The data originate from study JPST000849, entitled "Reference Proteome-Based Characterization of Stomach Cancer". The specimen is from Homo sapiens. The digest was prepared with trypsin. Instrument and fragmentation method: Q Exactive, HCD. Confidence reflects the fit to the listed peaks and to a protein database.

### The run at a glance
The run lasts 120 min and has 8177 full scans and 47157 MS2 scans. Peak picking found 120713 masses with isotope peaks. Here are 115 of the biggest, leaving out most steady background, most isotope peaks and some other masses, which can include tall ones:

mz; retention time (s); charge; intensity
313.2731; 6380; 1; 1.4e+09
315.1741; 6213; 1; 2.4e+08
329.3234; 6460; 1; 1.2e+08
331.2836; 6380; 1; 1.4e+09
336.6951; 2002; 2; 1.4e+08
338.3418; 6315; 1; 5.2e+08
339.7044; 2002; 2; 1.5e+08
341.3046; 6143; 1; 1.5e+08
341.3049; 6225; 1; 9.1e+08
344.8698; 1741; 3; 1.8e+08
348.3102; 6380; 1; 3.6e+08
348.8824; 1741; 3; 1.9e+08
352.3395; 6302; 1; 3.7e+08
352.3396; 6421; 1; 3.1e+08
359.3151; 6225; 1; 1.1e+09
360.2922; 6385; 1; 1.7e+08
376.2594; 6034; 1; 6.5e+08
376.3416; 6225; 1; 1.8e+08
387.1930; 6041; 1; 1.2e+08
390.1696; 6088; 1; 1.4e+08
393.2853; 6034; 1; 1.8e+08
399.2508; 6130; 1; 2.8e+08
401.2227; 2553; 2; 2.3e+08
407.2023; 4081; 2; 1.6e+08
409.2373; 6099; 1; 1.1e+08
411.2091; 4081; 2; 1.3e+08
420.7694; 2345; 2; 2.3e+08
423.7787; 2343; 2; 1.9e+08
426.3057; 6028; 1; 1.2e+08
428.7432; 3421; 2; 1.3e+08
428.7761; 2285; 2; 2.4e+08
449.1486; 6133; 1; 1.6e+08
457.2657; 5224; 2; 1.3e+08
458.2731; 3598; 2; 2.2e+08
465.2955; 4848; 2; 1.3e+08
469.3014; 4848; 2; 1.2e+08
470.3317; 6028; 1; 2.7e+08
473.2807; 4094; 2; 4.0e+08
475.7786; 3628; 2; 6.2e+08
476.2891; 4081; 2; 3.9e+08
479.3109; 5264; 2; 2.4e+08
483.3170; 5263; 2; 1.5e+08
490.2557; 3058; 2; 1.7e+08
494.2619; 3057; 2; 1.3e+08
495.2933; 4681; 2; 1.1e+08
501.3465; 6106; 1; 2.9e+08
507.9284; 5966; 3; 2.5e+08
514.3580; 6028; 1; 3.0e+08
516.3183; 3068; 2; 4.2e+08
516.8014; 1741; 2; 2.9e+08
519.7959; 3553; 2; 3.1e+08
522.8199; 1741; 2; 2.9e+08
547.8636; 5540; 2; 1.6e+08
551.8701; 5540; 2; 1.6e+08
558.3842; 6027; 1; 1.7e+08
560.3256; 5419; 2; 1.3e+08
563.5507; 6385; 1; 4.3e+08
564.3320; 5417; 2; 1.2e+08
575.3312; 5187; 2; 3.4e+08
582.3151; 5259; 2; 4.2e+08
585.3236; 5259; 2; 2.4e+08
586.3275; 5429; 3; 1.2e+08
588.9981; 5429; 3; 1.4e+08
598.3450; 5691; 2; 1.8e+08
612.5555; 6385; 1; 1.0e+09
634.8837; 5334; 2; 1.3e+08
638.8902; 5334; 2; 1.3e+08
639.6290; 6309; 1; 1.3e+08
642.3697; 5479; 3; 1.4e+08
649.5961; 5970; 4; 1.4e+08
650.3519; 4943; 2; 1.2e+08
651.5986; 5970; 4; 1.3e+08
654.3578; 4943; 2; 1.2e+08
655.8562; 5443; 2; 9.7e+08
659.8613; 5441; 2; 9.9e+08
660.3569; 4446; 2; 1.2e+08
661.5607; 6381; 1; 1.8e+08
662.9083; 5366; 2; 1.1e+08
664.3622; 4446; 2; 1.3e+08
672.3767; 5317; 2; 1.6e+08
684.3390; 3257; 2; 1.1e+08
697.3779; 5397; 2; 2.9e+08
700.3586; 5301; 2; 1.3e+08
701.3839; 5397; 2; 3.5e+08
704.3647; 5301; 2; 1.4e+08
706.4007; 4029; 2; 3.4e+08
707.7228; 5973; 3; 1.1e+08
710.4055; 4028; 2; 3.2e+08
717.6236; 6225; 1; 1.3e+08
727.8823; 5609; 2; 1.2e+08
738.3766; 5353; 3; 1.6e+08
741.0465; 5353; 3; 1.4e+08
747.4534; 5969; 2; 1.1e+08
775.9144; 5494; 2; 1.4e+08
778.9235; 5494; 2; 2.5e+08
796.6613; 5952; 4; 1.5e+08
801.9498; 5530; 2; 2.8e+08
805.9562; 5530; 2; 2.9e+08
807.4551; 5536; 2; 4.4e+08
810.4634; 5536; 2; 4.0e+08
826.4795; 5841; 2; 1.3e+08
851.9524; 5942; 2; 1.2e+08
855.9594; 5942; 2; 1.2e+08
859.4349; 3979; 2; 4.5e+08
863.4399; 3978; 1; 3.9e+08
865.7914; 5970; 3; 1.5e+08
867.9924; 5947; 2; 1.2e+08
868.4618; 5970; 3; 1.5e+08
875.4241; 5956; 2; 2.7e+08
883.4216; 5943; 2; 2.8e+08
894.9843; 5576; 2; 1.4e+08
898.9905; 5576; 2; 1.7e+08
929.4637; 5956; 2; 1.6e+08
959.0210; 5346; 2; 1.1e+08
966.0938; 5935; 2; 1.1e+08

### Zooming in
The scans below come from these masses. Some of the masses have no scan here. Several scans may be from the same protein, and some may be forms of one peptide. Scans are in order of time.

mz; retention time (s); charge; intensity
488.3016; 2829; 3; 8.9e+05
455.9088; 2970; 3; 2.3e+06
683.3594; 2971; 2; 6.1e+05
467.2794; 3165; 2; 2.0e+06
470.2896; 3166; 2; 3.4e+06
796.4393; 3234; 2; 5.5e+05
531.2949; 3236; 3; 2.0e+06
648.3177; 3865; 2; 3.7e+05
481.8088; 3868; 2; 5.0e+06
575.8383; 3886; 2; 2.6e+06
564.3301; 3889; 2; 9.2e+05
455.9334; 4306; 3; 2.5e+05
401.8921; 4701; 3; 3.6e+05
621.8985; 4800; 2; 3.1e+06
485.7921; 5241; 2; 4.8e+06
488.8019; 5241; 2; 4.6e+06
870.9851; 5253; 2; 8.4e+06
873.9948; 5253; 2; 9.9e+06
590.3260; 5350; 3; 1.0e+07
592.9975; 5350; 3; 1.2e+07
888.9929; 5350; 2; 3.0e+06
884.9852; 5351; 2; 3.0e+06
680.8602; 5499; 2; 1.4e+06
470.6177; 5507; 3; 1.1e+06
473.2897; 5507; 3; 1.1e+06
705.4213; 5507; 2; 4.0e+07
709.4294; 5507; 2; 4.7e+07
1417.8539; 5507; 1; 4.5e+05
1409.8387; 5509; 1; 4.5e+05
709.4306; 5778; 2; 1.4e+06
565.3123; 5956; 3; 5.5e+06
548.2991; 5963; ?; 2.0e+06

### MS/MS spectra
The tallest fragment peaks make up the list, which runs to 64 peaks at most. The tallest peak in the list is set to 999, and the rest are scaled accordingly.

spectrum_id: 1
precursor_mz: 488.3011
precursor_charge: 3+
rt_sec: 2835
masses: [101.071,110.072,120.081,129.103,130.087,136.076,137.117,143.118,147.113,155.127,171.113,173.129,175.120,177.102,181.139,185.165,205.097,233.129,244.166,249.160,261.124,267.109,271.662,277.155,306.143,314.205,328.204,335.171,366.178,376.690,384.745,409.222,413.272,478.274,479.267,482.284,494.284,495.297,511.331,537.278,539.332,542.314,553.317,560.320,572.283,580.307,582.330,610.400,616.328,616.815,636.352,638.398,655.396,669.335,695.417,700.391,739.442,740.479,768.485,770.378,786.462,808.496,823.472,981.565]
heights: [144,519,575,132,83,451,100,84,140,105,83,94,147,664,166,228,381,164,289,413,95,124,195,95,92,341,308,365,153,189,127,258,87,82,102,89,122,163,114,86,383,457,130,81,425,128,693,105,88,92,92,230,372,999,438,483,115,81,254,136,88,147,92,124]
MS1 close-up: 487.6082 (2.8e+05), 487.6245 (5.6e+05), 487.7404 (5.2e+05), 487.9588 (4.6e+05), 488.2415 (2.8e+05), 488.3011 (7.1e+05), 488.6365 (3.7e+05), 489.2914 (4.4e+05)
Peak labels: 181.139 y1, 495.297 y4, 582.330 y5, 695.417 y6, 808.496 y7, 413.272 b3, 542.314 b4, 271.662 b4(2+), 655.396 b5, 328.204 b5(2+), 768.485 b6, 384.745 b6(2+), 175.120 y3-H2O(2+), 478.274 y4-NH3, 314.205 internal-LLS, 101.071 Q immonium, 110.072 H immonium
Top candidate: LR[+6.0201]HEILLSQSVR[+6.0201]
Confidence in the match: very high
Lower-ranked matches: nothing close

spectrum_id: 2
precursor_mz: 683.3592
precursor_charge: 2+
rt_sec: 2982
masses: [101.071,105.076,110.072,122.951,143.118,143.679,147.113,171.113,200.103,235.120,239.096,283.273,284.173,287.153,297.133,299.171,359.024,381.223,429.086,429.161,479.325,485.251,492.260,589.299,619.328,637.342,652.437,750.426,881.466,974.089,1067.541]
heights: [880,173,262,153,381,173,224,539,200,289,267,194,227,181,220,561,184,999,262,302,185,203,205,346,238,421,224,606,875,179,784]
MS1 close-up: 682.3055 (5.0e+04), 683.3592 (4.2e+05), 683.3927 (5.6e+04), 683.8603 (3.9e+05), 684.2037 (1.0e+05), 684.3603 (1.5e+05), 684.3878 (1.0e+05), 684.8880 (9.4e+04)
Peak labels: 147.113 y1, 284.173 y2, 381.223 y3, 637.342 y5, 750.426 y6, 881.466 y7, 1067.541 y8, 171.113 b2, 299.171 b3, 485.251 b4, 492.260 y4-NH3, 143.118 a2, 200.103 internal-AQ, 235.120 internal-PH, 101.071 Q immonium, 110.072 H immonium
Top candidate: VAQWMIQQPHK
Confidence in the match: very high
Lower-ranked matches: nothing close

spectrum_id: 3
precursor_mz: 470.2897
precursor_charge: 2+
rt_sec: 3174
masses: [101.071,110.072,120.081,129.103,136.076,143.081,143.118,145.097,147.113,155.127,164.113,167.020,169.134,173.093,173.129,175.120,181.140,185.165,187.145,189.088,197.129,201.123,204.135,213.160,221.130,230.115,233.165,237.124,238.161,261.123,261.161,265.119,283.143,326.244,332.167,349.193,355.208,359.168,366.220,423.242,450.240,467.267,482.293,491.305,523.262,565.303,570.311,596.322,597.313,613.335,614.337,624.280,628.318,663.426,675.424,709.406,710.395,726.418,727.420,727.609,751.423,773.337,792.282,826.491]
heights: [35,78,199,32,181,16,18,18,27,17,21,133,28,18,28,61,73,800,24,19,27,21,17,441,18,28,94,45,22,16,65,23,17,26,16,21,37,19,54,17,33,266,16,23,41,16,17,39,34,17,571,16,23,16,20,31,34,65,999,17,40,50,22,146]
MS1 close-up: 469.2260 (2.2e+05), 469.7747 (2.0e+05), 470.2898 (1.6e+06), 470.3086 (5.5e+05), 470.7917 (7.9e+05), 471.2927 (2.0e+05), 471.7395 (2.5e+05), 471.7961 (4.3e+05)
Peak labels: 181.140 y1, 238.161 y2, 366.220 y3, 467.267 y4, 614.337 y5, 727.420 y6, 826.491 y7, 213.160 b2, 326.244 b3, 164.113 y1-NH3, 349.193 y3-NH3, 450.240 y4-NH3, 596.322 y5-H2O, 597.313 y5-NH3, 709.406 y6-H2O, 710.395 y6-NH3, 355.208 y6-H2O(2+), 185.165 a2, 230.115 internal-TQ, 233.165 internal-IF-CO, 261.161 internal-IF, 101.071 Q immonium, 120.081 F immonium
Top candidate: IVIFTQGR[+6.0201]
Confidence in the match: very high
Lower-ranked matches: nothing close

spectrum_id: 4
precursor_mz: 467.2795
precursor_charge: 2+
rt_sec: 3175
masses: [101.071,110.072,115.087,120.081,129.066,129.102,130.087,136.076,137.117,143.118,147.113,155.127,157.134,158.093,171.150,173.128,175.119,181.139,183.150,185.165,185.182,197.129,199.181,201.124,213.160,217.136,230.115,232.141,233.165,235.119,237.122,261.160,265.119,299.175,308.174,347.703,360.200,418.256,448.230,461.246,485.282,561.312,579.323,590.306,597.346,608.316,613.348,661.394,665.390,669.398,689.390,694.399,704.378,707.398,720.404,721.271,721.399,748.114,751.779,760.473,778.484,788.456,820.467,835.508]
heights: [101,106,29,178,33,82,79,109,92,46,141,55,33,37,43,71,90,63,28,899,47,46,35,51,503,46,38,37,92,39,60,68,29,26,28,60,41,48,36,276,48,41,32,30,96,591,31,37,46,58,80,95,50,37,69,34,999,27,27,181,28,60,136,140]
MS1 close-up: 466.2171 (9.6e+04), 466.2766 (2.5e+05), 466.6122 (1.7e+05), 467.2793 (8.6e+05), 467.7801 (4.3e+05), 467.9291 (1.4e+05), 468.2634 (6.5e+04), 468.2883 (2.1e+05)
Against scan 3, this peptide measures about 6.02 Da lighter. Recurring here: that scan's b2. Shifted by that mass: that scan's y1 to 175.119, y2 to 232.141, y3 to 360.200, y4 to 461.246, y5 to 608.316.
Peak labels: 175.119 y1, 232.141 y2, 360.200 y3, 461.246 y4, 608.316 y5, 721.399 y6, 820.467 y7, 213.160 b2, 158.093 y1-NH3, 590.306 y5-H2O, 704.378 y6-NH3, 185.165 a2, 230.115 internal-TQ, 233.165 internal-IF-CO, 261.160 internal-IF, 101.071 Q immonium, 120.081 F immonium
Top candidate: IVIFTQGR
Confidence in the match: very high
Lower-ranked matches: nothing close

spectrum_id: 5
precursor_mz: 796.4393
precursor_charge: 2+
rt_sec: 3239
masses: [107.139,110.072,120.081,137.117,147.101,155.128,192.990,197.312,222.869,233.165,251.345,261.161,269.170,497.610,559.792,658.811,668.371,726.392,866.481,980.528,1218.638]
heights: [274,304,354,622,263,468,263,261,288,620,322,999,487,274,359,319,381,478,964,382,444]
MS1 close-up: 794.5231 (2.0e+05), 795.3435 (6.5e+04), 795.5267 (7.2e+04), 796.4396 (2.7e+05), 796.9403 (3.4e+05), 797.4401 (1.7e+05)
Peak labels: 155.128 y1, 269.170 y2, 866.481 y8, 980.528 y9, 1218.638 y11, 261.161 b2, 726.392 b6, 137.117 y1-H2O, 233.165 a2, 110.072 H immonium, 120.081 F immonium
Top candidate: FLITHNPTNATLNK[+8.0142]
Confidence in the match: very high
Lower-ranked matches: nothing close

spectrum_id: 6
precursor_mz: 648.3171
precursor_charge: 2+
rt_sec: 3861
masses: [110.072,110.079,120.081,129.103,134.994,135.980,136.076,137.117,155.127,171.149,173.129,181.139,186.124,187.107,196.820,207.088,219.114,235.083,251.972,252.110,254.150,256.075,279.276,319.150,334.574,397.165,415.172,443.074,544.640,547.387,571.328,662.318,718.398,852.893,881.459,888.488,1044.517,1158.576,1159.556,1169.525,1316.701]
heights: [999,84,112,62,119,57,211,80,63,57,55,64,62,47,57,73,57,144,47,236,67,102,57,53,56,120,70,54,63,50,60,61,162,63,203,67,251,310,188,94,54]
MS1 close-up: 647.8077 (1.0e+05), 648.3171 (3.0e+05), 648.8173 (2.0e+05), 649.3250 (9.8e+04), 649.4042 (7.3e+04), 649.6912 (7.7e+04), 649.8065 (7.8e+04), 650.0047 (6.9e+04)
Peak labels: 181.139 y1, 571.328 y4, 718.398 y5, 881.459 y6, 1044.517 y7, 1158.576 y8, 252.110 b2, 415.172 b3, 235.083 b2-NH3, 397.165 b3-H2O, 110.072 H immonium, 120.081 F immonium, 136.076 Y immonium
Top candidate: HNYYFINYR[+6.0201]
Confidence in the match: very high
Lower-ranked matches: nothing close

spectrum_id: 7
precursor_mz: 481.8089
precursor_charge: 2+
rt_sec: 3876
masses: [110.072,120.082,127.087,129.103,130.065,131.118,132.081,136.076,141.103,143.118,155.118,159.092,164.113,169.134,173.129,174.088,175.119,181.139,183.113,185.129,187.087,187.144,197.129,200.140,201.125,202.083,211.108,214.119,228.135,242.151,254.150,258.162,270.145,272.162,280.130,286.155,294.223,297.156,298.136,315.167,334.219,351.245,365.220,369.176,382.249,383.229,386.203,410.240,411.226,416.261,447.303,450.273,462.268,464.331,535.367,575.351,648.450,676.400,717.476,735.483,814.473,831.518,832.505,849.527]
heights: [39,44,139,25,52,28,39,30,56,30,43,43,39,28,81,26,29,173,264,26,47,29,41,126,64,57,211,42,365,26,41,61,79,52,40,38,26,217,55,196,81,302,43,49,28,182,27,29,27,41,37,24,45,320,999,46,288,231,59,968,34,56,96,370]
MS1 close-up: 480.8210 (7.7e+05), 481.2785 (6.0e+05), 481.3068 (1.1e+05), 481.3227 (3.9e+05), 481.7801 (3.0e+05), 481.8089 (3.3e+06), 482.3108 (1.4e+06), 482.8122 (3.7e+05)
Peak labels: 181.139 y1, 294.223 y2, 351.245 y3, 464.331 y4, 535.367 y5, 648.450 y6, 735.483 y7, 849.527 y8, 228.135 b2, 315.167 b3, 164.113 y1-NH3, 334.219 y3-NH3, 447.303 y4-NH3, 717.476 y7-H2O, 831.518 y8-H2O, 832.505 y8-NH3, 416.261 y8-H2O(2+), 211.108 b2-NH3, 297.156 b3-H2O, 410.240 b4-H2O, 411.226 b4-NH3, 200.140 a2, 173.129 internal-SL-CO, 174.088 internal-NS-CO, 183.113 internal-SL-H2O, 185.129 internal-LA, 201.125 internal-SL, 202.083 internal-NS, 242.151 internal-AIG, 254.150 internal-SLA-H2O, 272.162 internal-SLA, 386.203 internal-NSLA
Top candidate: LNSLAIGLR[+6.0201]
Confidence in the match: very high
Lower-ranked matches: nothing close

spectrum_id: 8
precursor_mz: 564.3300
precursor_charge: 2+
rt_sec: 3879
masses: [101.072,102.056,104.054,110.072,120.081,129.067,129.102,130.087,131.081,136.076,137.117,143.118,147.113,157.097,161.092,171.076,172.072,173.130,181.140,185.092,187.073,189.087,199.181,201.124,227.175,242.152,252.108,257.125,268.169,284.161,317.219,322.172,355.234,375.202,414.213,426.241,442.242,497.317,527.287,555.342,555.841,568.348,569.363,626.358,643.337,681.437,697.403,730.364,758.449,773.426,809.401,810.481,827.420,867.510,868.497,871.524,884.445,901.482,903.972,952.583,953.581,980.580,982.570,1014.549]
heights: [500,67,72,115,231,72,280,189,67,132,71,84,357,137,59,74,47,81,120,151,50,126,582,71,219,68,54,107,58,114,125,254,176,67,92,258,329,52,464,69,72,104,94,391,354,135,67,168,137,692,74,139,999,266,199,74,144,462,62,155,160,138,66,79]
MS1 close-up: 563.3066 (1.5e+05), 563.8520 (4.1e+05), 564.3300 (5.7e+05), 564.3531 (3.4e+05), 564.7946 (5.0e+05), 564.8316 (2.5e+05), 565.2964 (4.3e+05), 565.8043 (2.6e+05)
Peak labels: 181.140 y1, 268.169 y2, 426.241 y4, 527.287 y5, 626.358 y6, 773.426 y7, 901.482 y8, 1014.549 y9, 227.175 b2, 355.234 b3, 884.445 y8-NH3, 442.242 y8-H2O(2+), 199.181 a2, 375.202 internal-QFV, 101.072 Q immonium, 120.081 F immonium
Top candidate: LLQFVTGTSR[+6.0201]
Confidence in the match: very high
Lower-ranked matches: nothing close

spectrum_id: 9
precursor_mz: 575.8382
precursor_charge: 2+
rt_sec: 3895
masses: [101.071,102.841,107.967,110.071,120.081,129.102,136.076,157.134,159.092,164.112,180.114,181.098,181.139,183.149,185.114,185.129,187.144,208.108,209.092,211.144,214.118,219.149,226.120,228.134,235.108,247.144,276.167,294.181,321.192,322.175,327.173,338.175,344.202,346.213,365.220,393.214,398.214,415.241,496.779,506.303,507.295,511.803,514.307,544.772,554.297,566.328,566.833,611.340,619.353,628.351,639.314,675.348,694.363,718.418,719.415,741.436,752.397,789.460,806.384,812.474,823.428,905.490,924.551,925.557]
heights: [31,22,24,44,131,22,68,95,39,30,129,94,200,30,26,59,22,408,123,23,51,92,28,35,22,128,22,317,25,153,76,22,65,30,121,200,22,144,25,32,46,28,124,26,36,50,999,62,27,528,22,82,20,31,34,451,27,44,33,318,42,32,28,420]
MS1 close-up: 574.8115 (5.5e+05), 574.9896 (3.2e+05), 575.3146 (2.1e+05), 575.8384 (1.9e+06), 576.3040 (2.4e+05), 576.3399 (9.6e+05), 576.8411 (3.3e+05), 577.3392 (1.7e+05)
Peak labels: 181.139 y1, 344.202 y2, 415.241 y3, 514.307 y4, 628.351 y5, 741.436 y6, 812.474 y7, 925.557 y8, 511.803 y9(2+), 226.120 b2, 164.112 y1-NH3, 327.173 y2-NH3, 398.214 y3-NH3, 208.108 b2-H2O, 209.092 b2-NH3, 321.192 b3-H2O, 322.175 b3-NH3, 393.214 b4-NH3, 506.303 b5-NH3, 619.353 b6-H2O, 718.418 b7-H2O, 719.415 b7-NH3, 789.460 b8-H2O, 101.071 a1, 566.833 p-H2O(2+), 157.134 internal-LA-CO, 183.149 internal-PL-CO, 185.129 internal-LA, 211.144 internal-PL, 214.118 internal-NV, 228.134 internal-LN, 235.108 internal-AY, 136.076 Y immonium
Top candidate: QPLALNVAYR[+6.0201]
Confidence in the match: very high
Lower-ranked matches: nothing close

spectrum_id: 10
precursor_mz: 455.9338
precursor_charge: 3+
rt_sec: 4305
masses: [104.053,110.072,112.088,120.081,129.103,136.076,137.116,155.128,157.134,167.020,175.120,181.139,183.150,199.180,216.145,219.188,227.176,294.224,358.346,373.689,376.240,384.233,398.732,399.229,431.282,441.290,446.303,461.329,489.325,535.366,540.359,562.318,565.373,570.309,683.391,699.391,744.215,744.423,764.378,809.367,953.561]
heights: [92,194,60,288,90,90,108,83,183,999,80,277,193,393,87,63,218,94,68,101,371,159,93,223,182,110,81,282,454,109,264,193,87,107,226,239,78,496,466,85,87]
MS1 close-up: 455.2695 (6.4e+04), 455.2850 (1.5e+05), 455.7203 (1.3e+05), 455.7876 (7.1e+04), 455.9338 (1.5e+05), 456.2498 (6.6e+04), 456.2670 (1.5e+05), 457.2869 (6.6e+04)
Peak labels: 181.139 y1, 294.224 y2, 431.282 y3, 216.145 y3(2+), 562.318 y4, 764.378 y6, 376.240 b3, 489.325 b4, 373.689 y6-H2O(2+), 461.329 a4, 683.391 p(2+), 104.053 M immonium, 110.072 H immonium
Top candidate: R[+6.0201]VNILSDMHLR[+6.0201]
Confidence in the match: very high
Lower-ranked matches: nothing close

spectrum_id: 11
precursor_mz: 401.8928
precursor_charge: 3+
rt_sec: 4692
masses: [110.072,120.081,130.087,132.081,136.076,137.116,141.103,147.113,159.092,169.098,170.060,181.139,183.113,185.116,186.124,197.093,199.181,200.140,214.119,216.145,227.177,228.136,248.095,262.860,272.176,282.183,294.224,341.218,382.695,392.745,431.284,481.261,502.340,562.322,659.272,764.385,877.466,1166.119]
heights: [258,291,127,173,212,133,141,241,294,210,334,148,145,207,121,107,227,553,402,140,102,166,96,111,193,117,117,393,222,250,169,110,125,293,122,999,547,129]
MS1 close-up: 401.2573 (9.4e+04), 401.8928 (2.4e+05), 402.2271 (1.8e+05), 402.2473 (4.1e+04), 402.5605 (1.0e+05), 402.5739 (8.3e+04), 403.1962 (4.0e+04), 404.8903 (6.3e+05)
Compared with scan 10, the neutral mass is about 162.12 Da lighter. The peaks in common include scan 10's y1, y2, y3, y3(2+), y4 and y6. Shifted by that mass: that scan's b3 to 214.119 (b2 here).
Peak labels: 181.139 y1, 294.224 y2, 431.284 y3, 216.145 y3(2+), 562.322 y4, 764.385 y6, 382.695 y6(2+), 877.466 y7, 214.119 b2, 197.093 b2-NH3, 186.124 a2, 199.181 internal-IL-CO, 200.140 internal-NI-CO, 227.177 internal-IL, 228.136 internal-NI, 341.218 internal-NIL, 110.072 H immonium
Top candidate: VNILSDMHLR[+6.0201]
Confidence in the match: very high
Lower-ranked matches: nothing close

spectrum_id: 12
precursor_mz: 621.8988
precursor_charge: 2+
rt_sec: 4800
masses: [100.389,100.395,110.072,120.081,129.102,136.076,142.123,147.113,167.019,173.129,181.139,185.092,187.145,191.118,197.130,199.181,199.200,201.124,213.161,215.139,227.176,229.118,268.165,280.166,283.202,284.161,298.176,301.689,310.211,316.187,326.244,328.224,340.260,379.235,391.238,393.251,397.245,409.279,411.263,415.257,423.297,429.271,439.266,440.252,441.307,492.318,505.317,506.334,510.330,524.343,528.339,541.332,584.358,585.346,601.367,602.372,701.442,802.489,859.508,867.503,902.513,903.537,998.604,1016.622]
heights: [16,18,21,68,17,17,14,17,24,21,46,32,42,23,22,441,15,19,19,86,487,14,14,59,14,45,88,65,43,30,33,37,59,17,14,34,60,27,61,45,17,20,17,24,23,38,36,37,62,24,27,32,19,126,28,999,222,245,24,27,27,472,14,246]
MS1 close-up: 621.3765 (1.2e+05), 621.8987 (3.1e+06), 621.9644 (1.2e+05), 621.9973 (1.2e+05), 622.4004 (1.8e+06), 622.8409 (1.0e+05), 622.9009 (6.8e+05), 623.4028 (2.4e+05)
Peak labels: 181.139 y1, 505.317 y4, 602.372 y5, 301.689 y5(2+), 701.442 y6, 802.489 y7, 903.537 y8, 1016.622 y9, 227.176 b2, 340.260 b3, 441.307 b4, 391.238 y3-NH3, 585.346 y5-NH3, 998.604 y9-H2O, 423.297 b4-H2O, 524.343 b5-H2O, 199.181 a2, 173.129 internal-TV-CO, 187.145 internal-IT-CO, 197.130 internal-VP, 201.124 internal-TV, 215.139 internal-IT, 280.166 internal-TVP-H2O, 298.176 internal-TVP, 310.211 internal-LIT-H2O, 316.187 internal-ITT, 328.224 internal-LIT, 415.257 internal-ITTV, 429.271 internal-LITT
Top candidate: ILITTVPPNLR[+6.0201]
Confidence in the match: very high
Lower-ranked matches: nothing close

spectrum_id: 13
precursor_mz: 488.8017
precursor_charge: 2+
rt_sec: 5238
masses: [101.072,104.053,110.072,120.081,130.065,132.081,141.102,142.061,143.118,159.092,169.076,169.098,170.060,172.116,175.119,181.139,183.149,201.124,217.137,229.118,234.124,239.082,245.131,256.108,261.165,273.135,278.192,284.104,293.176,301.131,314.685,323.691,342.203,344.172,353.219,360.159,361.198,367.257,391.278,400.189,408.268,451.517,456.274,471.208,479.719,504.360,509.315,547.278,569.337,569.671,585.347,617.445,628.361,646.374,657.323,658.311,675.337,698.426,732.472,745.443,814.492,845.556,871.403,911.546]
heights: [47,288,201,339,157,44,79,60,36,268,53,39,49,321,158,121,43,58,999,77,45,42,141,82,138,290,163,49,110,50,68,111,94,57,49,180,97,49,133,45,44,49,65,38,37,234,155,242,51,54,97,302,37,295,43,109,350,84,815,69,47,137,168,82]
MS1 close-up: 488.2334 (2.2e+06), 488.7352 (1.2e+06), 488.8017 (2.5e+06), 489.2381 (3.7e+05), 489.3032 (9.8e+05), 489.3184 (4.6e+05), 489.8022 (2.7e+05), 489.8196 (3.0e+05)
Peak labels: 181.139 y1, 278.192 y2, 391.278 y3, 504.360 y4, 617.445 y5, 732.472 y6, 845.556 y7, 245.131 b2, 360.159 b3, 261.165 y2-NH3, 217.137 a2, 201.124 internal-ID-CO, 229.118 internal-ID, 342.203 internal-IDL, 104.053 M immonium
Top candidate: MIDLIIPR[+6.0201]
Confidence in the match: very high
Lower-ranked matches: nothing close

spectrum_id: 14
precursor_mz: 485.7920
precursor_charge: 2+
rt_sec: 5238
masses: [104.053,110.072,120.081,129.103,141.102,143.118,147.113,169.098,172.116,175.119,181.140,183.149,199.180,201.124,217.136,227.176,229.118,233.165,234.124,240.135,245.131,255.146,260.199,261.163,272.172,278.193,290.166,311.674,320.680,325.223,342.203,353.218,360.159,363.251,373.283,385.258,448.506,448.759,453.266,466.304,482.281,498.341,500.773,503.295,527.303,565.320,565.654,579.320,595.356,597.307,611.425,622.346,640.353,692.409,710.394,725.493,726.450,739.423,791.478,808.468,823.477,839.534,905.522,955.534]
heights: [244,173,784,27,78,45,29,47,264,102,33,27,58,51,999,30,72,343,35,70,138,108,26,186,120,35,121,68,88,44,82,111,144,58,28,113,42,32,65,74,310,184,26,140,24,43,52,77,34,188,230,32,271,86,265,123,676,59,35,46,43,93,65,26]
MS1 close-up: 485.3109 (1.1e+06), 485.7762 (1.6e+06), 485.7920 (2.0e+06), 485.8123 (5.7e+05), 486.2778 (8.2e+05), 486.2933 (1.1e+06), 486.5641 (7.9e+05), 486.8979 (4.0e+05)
Against scan 13, the neutral mass is about 6.02 Da lighter. The peaks in common include scan 13's b2 and b3. Moved by the same mass: scan 13's y1 to 175.119, y2 to 272.172, y3 to 385.258, y4 to 498.341, y5 to 611.425.
Peak labels: 175.119 y1, 272.172 y2, 385.258 y3, 498.341 y4, 611.425 y5, 726.450 y6, 839.534 y7, 245.131 b2, 360.159 b3, 255.146 y2-NH3, 217.136 a2, 342.203 internal-IDL, 104.053 M immonium
Top candidate: MIDLIIPR
Confidence in the match: very high
Lower-ranked matches: nothing close

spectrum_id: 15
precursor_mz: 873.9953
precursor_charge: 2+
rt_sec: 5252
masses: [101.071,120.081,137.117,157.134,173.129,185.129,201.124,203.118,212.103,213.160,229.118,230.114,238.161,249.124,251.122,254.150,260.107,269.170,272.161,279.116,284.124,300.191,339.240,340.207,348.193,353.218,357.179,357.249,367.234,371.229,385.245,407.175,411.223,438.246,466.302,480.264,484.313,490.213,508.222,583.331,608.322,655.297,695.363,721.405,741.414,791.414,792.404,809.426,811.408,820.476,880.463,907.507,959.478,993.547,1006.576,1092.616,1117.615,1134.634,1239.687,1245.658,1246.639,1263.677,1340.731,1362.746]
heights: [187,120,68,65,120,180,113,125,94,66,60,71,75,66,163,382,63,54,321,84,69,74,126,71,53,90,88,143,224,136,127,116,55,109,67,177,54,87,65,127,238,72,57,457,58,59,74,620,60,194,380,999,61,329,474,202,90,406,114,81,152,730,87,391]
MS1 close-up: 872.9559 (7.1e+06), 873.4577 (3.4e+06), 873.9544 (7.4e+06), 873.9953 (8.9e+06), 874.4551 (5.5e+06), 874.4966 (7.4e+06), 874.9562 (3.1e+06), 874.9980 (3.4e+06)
Peak labels: 238.161 y2, 480.264 y4, 608.322 y5, 721.405 y6, 820.476 y7, 907.507 y8, 1006.576 y9, 1134.634 y10, 1263.677 y11, 1362.746 y12, 185.129 b2, 272.161 b3, 385.245 b4, 484.313 b5, 741.414 b7, 1117.615 y10-NH3, 1245.658 y11-H2O, 254.150 b3-H2O, 367.234 b4-H2O, 466.302 b5-H2O, 157.134 a2, 357.249 a4, 173.129 internal-SI-CO, 201.124 internal-SI, 213.160 internal-IV, 229.118 internal-VE, 300.191 internal-SIV, 357.179 internal-VEQ, 371.229 internal-ASIV, 101.071 Q immonium
Top candidate: LASIVEQVSVLQNQGR[+6.0201]
Confidence in the match: very high
Lower-ranked matches: nothing close

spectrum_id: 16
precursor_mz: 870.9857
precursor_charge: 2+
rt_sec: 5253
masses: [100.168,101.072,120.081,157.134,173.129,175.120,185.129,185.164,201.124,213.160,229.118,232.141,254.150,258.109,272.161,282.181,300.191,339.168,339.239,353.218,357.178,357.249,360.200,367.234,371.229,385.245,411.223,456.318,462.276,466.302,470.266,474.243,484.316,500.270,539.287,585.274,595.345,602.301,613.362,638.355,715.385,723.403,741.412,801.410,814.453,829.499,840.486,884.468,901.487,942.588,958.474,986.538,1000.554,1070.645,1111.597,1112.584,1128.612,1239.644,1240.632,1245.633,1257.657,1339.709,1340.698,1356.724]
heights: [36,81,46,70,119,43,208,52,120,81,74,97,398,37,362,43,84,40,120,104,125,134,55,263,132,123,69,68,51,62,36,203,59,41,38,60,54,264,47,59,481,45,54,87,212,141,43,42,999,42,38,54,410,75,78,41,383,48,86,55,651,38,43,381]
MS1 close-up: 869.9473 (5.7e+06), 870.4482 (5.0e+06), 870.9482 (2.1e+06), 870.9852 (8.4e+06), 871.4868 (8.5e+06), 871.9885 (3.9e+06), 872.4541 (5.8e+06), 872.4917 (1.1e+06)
Relative to scan 15, this peptide measures about 6.02 Da lighter. The peaks in common include that scan's b2, b3, b4, b5 and b7. Moved by the same mass: that scan's y2 to 232.141, y4 to 474.243, y5 to 602.301, y6 to 715.385, y7 to 814.453.
Peak labels: 175.120 y1, 232.141 y2, 360.200 y3, 474.243 y4, 602.301 y5, 715.385 y6, 814.453 y7, 901.487 y8, 1000.554 y9, 1128.612 y10, 1257.657 y11, 1356.724 y12, 185.129 b2, 272.161 b3, 385.245 b4, 484.316 b5, 613.362 b6, 741.412 b7, 840.486 b8, 585.274 y5-NH3, 884.468 y8-NH3, 1239.644 y11-H2O, 1240.632 y11-NH3, 1339.709 y12-NH3, 254.150 b3-H2O, 367.234 b4-H2O, 466.302 b5-H2O, 595.345 b6-H2O, 723.403 b7-H2O, 157.134 a2, 357.249 a4, 456.318 a5, 173.129 internal-SI-CO, 185.164 internal-IV-CO, 201.124 internal-SI, 213.160 internal-IV, 229.118 internal-VE, 258.109 internal-EQ, 282.181 internal-SIV-H2O, 300.191 internal-SIV, 339.168 internal-VEQ-H2O, 357.178 internal-VEQ, 371.229 internal-ASIV, 101.072 Q immonium
Top candidate: LASIVEQVSVLQNQGR
Confidence in the match: very high
Lower-ranked matches: nothing close

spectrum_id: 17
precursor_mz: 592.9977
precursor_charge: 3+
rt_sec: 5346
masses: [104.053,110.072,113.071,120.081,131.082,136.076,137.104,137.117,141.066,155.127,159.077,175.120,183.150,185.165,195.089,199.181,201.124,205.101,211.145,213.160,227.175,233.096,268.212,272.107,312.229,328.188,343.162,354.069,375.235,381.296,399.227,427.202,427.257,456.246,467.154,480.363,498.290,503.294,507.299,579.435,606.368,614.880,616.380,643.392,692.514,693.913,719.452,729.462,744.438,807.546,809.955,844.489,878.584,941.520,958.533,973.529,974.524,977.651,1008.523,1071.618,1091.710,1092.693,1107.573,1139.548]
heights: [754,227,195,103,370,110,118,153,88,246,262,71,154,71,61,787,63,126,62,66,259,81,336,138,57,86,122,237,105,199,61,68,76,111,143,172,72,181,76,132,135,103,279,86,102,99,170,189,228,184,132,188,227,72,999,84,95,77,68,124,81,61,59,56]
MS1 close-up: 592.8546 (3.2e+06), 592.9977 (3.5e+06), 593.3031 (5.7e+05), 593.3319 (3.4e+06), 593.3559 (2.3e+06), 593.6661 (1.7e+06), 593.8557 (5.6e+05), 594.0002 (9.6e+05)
Peak labels: 155.127 y1, 268.212 y2, 381.296 y3, 480.363 y4, 579.435 y5, 692.514 y6, 807.546 y7, 878.584 y8, 977.651 y9, 614.880 y11(2+), 643.392 y12(2+), 693.913 y13(2+), 744.438 y14(2+), 809.955 y15(2+), 159.077 b2, 137.117 y1-H2O, 606.368 y11-NH3(2+), 141.066 b2-H2O, 272.107 b3-H2O, 131.082 a2, 185.165 internal-LV-CO, 195.089 internal-GH, 199.181 internal-IL-CO, 205.101 internal-TM-CO, 213.160 internal-LV, 227.175 internal-IL, 233.096 internal-TM, 312.229 internal-LVV, 328.188 internal-DLV, 399.227 internal-VADL, 427.257 internal-DLVV, 104.053 M immonium, 110.072 H immonium
Top candidate: GTMTTGHNVADLVVILK[+8.0142]
Confidence in the match: very high
Lower-ranked matches: nothing close

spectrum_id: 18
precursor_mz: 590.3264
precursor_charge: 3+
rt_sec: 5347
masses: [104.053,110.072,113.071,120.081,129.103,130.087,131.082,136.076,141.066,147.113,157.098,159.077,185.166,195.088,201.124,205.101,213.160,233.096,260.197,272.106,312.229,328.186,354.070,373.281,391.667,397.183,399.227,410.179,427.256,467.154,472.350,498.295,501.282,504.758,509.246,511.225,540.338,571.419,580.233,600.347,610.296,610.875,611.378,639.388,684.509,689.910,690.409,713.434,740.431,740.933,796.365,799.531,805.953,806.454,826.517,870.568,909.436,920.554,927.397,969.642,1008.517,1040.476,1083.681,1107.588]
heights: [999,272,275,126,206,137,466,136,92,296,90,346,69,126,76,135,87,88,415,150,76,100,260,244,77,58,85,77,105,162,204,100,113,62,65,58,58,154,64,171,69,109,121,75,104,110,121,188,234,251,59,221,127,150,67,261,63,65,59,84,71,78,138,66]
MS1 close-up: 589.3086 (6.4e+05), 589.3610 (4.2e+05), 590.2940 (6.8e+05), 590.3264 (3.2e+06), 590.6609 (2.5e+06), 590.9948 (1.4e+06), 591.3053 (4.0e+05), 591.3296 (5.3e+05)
Compared with scan 17, the neutral mass is about 8.01 Da lighter. The peaks in common include scan 17's b2. Moved by the same mass: that scan's y1 to 147.113, y2 to 260.197, y3 to 373.281, y4 to 472.350, y5 to 571.419.
Peak labels: 147.113 y1, 260.197 y2, 373.281 y3, 472.350 y4, 571.419 y5, 684.509 y6, 799.531 y7, 870.568 y8, 969.642 y9, 1083.681 y10, 610.875 y11(2+), 639.388 y12(2+), 689.910 y13(2+), 740.431 y14(2+), 805.953 y15(2+), 159.077 b2, 129.103 y1-H2O, 130.087 y1-NH3, 141.066 b2-H2O, 272.106 b3-H2O, 391.667 b8-H2O(2+), 131.082 a2, 185.166 internal-LV-CO, 195.088 internal-GH, 205.101 internal-TM-CO, 213.160 internal-LV, 233.096 internal-TM, 312.229 internal-LVV, 328.186 internal-DLV, 397.183 internal-TTGH, 399.227 internal-VADL, 410.179 internal-TGHN, 427.256 internal-DLVV, 104.053 M immonium, 110.072 H immonium, 611.378 y11(2+)+i, 690.409 y13(2+)+i, 740.933 y14(2+)+i, 806.454 y15(2+)+i
Top candidate: GTMTTGHNVADLVVILK
Confidence in the match: very high
Lower-ranked matches: nothing close

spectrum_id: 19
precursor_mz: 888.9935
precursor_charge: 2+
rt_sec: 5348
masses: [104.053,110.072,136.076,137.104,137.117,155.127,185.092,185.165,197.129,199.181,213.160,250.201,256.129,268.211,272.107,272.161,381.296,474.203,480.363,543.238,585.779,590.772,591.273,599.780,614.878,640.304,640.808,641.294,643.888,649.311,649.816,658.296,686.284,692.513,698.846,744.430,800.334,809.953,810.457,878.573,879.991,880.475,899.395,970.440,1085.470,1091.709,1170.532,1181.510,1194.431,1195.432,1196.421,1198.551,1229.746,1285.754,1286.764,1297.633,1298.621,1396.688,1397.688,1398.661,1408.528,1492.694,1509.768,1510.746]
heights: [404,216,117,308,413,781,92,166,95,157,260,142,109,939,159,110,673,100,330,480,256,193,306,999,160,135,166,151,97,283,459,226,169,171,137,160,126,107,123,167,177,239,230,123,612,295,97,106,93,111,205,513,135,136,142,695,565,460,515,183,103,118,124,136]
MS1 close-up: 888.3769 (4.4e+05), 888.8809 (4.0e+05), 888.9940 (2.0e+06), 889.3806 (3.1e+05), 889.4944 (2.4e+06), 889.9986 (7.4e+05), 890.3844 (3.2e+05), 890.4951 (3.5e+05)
Same neutral mass as scan 17, in a different charge state and at about the same time. The peaks in common include scan 17's y2, y3, y4, y6, y8, y11(2+), y14(2+) and y15(2+).
Peak labels: 155.127 y1, 268.211 y2, 381.296 y3, 480.363 y4, 692.513 y6, 878.573 y8, 1091.709 y10, 614.878 y11(2+), 1285.754 y12, 744.430 y14(2+), 809.953 y15(2+), 686.284 b7, 800.334 b8, 899.395 b9, 970.440 b10, 1085.470 b11, 543.238 b11(2+), 1198.551 b12, 599.780 b12(2+), 1297.633 b13, 649.311 b13(2+), 1396.688 b14, 698.846 b14(2+), 1509.768 b15, 137.117 y1-H2O, 250.201 y2-H2O, 272.107 b3-H2O, 474.203 b5-H2O, 1181.510 b12-NH3, 590.772 b12-H2O(2+), 591.273 b12-NH3(2+), 640.304 b13-H2O(2+), 640.808 b13-NH3(2+), 658.296 a7, 879.991 p-H2O(2+), 880.475 p-NH3(2+), 185.165 internal-LV-CO, 213.160 internal-LV, 104.053 M immonium, 110.072 H immonium, 810.457 y15(2+)+i, 1286.764 y12+i, 1397.688 b14+i
Top candidate: GTMTTGHNVADLVVILK[+8.0142]
Confidence in the match: very high
Lower-ranked matches: nothing close

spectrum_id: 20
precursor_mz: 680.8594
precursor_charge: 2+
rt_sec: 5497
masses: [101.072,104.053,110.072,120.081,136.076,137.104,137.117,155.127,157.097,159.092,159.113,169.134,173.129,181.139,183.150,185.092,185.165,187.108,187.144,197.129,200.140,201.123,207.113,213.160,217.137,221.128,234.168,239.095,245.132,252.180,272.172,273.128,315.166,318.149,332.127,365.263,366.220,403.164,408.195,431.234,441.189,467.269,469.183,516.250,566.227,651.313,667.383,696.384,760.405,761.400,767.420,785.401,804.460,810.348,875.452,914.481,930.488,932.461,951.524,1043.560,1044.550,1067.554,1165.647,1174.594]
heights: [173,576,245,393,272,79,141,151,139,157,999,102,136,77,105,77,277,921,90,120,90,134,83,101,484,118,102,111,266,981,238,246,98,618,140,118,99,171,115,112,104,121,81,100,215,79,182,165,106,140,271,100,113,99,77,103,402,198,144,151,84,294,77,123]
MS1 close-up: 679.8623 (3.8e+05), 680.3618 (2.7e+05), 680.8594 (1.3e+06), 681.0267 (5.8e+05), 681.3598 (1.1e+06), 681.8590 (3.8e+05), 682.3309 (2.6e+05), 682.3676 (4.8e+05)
Peak labels: 155.127 y1, 252.180 y2, 365.263 y3, 696.384 y6, 767.420 y7, 930.488 y8, 1043.560 y9, 187.108 b2, 318.149 b3, 431.234 b4, 137.117 y1-H2O, 234.168 y2-H2O, 159.113 a2, 217.137 internal-ML-CO, 245.132 internal-ML, 332.127 internal-AEM, 403.164 internal-AAEM, 408.195 internal-MLY, 104.053 M immonium, 136.076 Y immonium
Top candidate: SVMLYAAEMIPK[+8.0142]
Confidence in the match: very high
Lower-ranked matches: nothing close

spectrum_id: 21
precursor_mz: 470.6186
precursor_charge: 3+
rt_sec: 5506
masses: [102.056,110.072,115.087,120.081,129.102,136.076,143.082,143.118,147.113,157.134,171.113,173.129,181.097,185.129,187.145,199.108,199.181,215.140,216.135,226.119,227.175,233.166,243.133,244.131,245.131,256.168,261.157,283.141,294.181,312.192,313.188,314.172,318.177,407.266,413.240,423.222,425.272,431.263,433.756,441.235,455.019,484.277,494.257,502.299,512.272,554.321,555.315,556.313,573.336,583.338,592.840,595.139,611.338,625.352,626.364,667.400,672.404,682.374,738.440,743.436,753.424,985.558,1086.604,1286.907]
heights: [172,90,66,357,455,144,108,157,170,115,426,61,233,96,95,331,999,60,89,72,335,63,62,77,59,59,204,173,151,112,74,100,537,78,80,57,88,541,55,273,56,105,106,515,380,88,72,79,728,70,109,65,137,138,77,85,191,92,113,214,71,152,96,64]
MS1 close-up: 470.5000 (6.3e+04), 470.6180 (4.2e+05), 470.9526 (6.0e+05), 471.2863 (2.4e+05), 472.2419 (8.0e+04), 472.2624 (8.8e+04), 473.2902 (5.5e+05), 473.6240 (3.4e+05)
Peak labels: 147.113 y1, 261.157 y2, 318.177 y3, 431.263 y4, 216.135 y4(2+), 502.299 y5, 573.336 y6, 672.404 y7, 743.436 y8, 985.558 y10, 1086.604 y11, 227.175 b2, 425.272 b4, 667.400 b6, 738.440 b7, 129.102 y1-H2O, 244.131 y2-NH3, 556.313 y6-NH3, 484.277 y10-H2O(2+), 583.338 y12-H2O(2+), 407.266 b4-H2O, 199.181 a2, 115.087 internal-AA-CO, 143.082 internal-AA, 143.118 internal-AV-CO, 157.134 internal-AL-CO, 171.113 internal-AV, 181.097 internal-PT-H2O, 185.129 internal-AL, 187.145 internal-TL-CO, 199.108 internal-PT, 215.140 internal-TL, 243.133 internal-LE, 256.168 internal-AAL, 294.181 internal-LPT-H2O, 312.192 internal-LPT, 313.188 internal-AVAA, 314.172 internal-LEA, 413.240 internal-LEAV, 441.235 internal-PTLE, 512.272 internal-PTLEA, 611.338 internal-PTLEAV, 102.056 E immonium
Top candidate: ILPTLEAVAALGNK
Confidence in the match: very high
Lower-ranked matches: nothing close

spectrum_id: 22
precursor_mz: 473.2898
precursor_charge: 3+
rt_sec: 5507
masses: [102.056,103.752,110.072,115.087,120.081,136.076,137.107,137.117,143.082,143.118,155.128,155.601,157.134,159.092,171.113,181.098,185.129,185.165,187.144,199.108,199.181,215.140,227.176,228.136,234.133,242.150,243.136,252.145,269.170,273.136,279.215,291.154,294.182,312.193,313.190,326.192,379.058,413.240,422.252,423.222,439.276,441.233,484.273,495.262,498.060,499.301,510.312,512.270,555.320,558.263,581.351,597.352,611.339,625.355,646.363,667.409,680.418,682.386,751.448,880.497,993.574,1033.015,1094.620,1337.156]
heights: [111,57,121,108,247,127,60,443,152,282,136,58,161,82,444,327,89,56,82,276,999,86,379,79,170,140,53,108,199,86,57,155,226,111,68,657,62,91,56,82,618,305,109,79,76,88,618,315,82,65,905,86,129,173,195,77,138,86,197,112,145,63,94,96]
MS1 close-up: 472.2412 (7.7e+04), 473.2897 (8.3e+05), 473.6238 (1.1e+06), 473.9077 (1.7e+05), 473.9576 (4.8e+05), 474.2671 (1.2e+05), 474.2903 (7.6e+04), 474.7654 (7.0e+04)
Relative to scan 21, this peptide measures about 8.01 Da heavier. The peaks in common include that scan's b2 and b6. Shifted by that mass: scan 21's y1 to 155.128, y2 to 269.170, y3 to 326.192, y4 to 439.276, y5 to 510.312.
Peak labels: 155.128 y1, 269.170 y2, 326.192 y3, 439.276 y4, 510.312 y5, 581.351 y6, 680.418 y7, 751.448 y8, 880.497 y9, 993.574 y10, 1094.620 y11, 227.176 b2, 667.409 b6, 137.117 y1-H2O, 252.145 y2-NH3, 422.252 y4-NH3, 199.181 a2, 115.087 internal-AA-CO, 143.082 internal-AA, 143.118 internal-AV-CO, 157.134 internal-AL-CO, 171.113 internal-AV, 181.098 internal-PT-H2O, 185.129 internal-AL, 187.144 internal-TL-CO, 199.108 internal-PT, 215.140 internal-TL, 242.150 internal-AVA, 243.136 internal-LE, 294.182 internal-LPT-H2O, 312.193 internal-LPT, 313.190 internal-AVAA, 413.240 internal-LEAV, 441.233 internal-PTLE, 512.270 internal-PTLEA, 611.339 internal-PTLEAV, 102.056 E immonium
Top candidate: ILPTLEAVAALGNK[+8.0142]
Confidence in the match: very high
Lower-ranked matches: nothing close

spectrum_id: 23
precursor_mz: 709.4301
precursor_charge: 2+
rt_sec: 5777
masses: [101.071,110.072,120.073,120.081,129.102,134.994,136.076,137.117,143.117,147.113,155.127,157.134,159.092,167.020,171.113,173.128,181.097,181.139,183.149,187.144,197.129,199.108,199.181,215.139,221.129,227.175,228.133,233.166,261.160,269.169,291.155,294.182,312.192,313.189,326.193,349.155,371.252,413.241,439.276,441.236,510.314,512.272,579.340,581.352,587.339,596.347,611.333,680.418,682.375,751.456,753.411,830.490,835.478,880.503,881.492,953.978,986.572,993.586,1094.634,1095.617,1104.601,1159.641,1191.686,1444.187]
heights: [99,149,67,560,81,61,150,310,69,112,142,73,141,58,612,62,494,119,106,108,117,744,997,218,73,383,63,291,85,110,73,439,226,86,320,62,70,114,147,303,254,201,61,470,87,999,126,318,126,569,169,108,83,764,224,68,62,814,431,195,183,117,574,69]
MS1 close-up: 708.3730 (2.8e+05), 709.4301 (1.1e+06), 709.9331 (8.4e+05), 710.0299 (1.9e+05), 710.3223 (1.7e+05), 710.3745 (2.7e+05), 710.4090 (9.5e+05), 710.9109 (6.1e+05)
Same neutral mass as scan 22, at another charge, but 4 min later. The peaks in common include that scan's y4, y5, y6, y7, y8, y9, y10 and y11.
Peak labels: 155.127 y1, 269.169 y2, 326.193 y3, 439.276 y4, 510.314 y5, 581.352 y6, 680.418 y7, 751.456 y8, 880.503 y9, 993.586 y10, 1094.634 y11, 1191.686 y12, 596.347 y12(2+), 227.175 b2, 137.117 y1-H2O, 587.339 y12-H2O(2+), 199.181 a2, 143.117 internal-AV-CO, 171.113 internal-AV, 181.097 internal-PT-H2O, 187.144 internal-TL-CO, 197.129 internal-TL-H2O, 199.108 internal-PT, 215.139 internal-TL, 294.182 internal-LPT-H2O, 312.192 internal-LPT, 313.189 internal-AVAA, 413.241 internal-LEAV, 441.236 internal-PTLE, 512.272 internal-PTLEA
Top candidate: ILPTLEAVAALGNK[+8.0142]
Confidence in the match: very high
Lower-ranked matches: nothing close

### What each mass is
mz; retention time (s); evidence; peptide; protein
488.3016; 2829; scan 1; LR[+6.0201]HEILLSQSVR[+6.0201]; ALDH18A1
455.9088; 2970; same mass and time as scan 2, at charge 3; VAQWMIQQPHK; ADK
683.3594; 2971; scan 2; VAQWMIQQPHK; ADK
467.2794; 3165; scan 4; IVIFTQGR; ADK
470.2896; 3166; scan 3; IVIFTQGR[+6.0201]; ADK
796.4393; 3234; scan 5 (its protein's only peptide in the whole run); FLITHNPTNATLNK[+8.0142]; PTP4A1 (or a close relative) (rests on one peptide)
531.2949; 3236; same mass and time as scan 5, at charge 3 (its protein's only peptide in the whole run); FLITHNPTNATLNK[+8.0142]; PTP4A1 (or a close relative) (rests on one peptide)
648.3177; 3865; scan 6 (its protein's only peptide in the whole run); HNYYFINYR[+6.0201]; GTF2E1 (rests on one peptide)
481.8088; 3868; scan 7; LNSLAIGLR[+6.0201]; ALDH18A1
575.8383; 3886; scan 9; QPLALNVAYR[+6.0201]; ILF2
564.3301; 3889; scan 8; LLQFVTGTSR[+6.0201]; NEDD4 (or a close relative)
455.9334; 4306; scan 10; R[+6.0201]VNILSDMHLR[+6.0201]; FXR1
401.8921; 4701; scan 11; VNILSDMHLR[+6.0201]; FXR1
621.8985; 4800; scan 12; ILITTVPPNLR[+6.0201]; ILF2
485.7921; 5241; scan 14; MIDLIIPR; ALDH18A1
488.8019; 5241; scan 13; MIDLIIPR[+6.0201]; ALDH18A1
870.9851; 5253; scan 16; LASIVEQVSVLQNQGR; ALDH18A1
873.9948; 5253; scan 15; LASIVEQVSVLQNQGR[+6.0201]; ALDH18A1
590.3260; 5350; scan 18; GTMTTGHNVADLVVILK; ILF2
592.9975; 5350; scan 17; GTMTTGHNVADLVVILK[+8.0142]; ILF2
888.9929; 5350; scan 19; GTMTTGHNVADLVVILK[+8.0142]; ILF2
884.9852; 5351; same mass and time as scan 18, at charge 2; GTMTTGHNVADLVVILK; ILF2
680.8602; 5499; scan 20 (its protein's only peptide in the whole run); SVMLYAAEMIPK[+8.0142]; SRP19 (rests on one peptide)
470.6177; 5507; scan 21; ILPTLEAVAALGNK; ILF2
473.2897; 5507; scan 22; ILPTLEAVAALGNK[+8.0142]; ILF2
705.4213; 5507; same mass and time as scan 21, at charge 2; ILPTLEAVAALGNK; ILF2
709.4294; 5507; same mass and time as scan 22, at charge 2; ILPTLEAVAALGNK[+8.0142]; ILF2
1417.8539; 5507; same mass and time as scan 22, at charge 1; ILPTLEAVAALGNK[+8.0142]; ILF2
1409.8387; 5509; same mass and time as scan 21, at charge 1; ILPTLEAVAALGNK; ILF2
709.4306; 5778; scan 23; ILPTLEAVAALGNK[+8.0142]; ILF2
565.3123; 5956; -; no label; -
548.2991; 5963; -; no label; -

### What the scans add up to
- Scans 1, 7, 13, 14, 15 and 16: 4 peptides of Delta-1-pyrroline-5-carboxylate synthase (ALDH18A1, P54886). These scans cover residues 95-110, 127-138, 433-441 and 551-558 of its 795 residues.
- Scans 2, 3 and 4: 2 peptides of Adenosine kinase (ADK, P55263). These scans cover residues 89-99 and 278-285 of its 362 residues.
- Scans 9, 12, 17, 18, 19, 21, 22 and 23: 4 peptides of Interleukin enhancer-binding factor 2 (ILF2, Q12905). These scans cover residues 111-141, 175-185 and 260-269 of its 390 residues.
- Scans 10 and 11: 2 peptides of RNA-binding protein FXR1 (FXR1, P51114). These scans cover residues 180-190 of its 621 residues.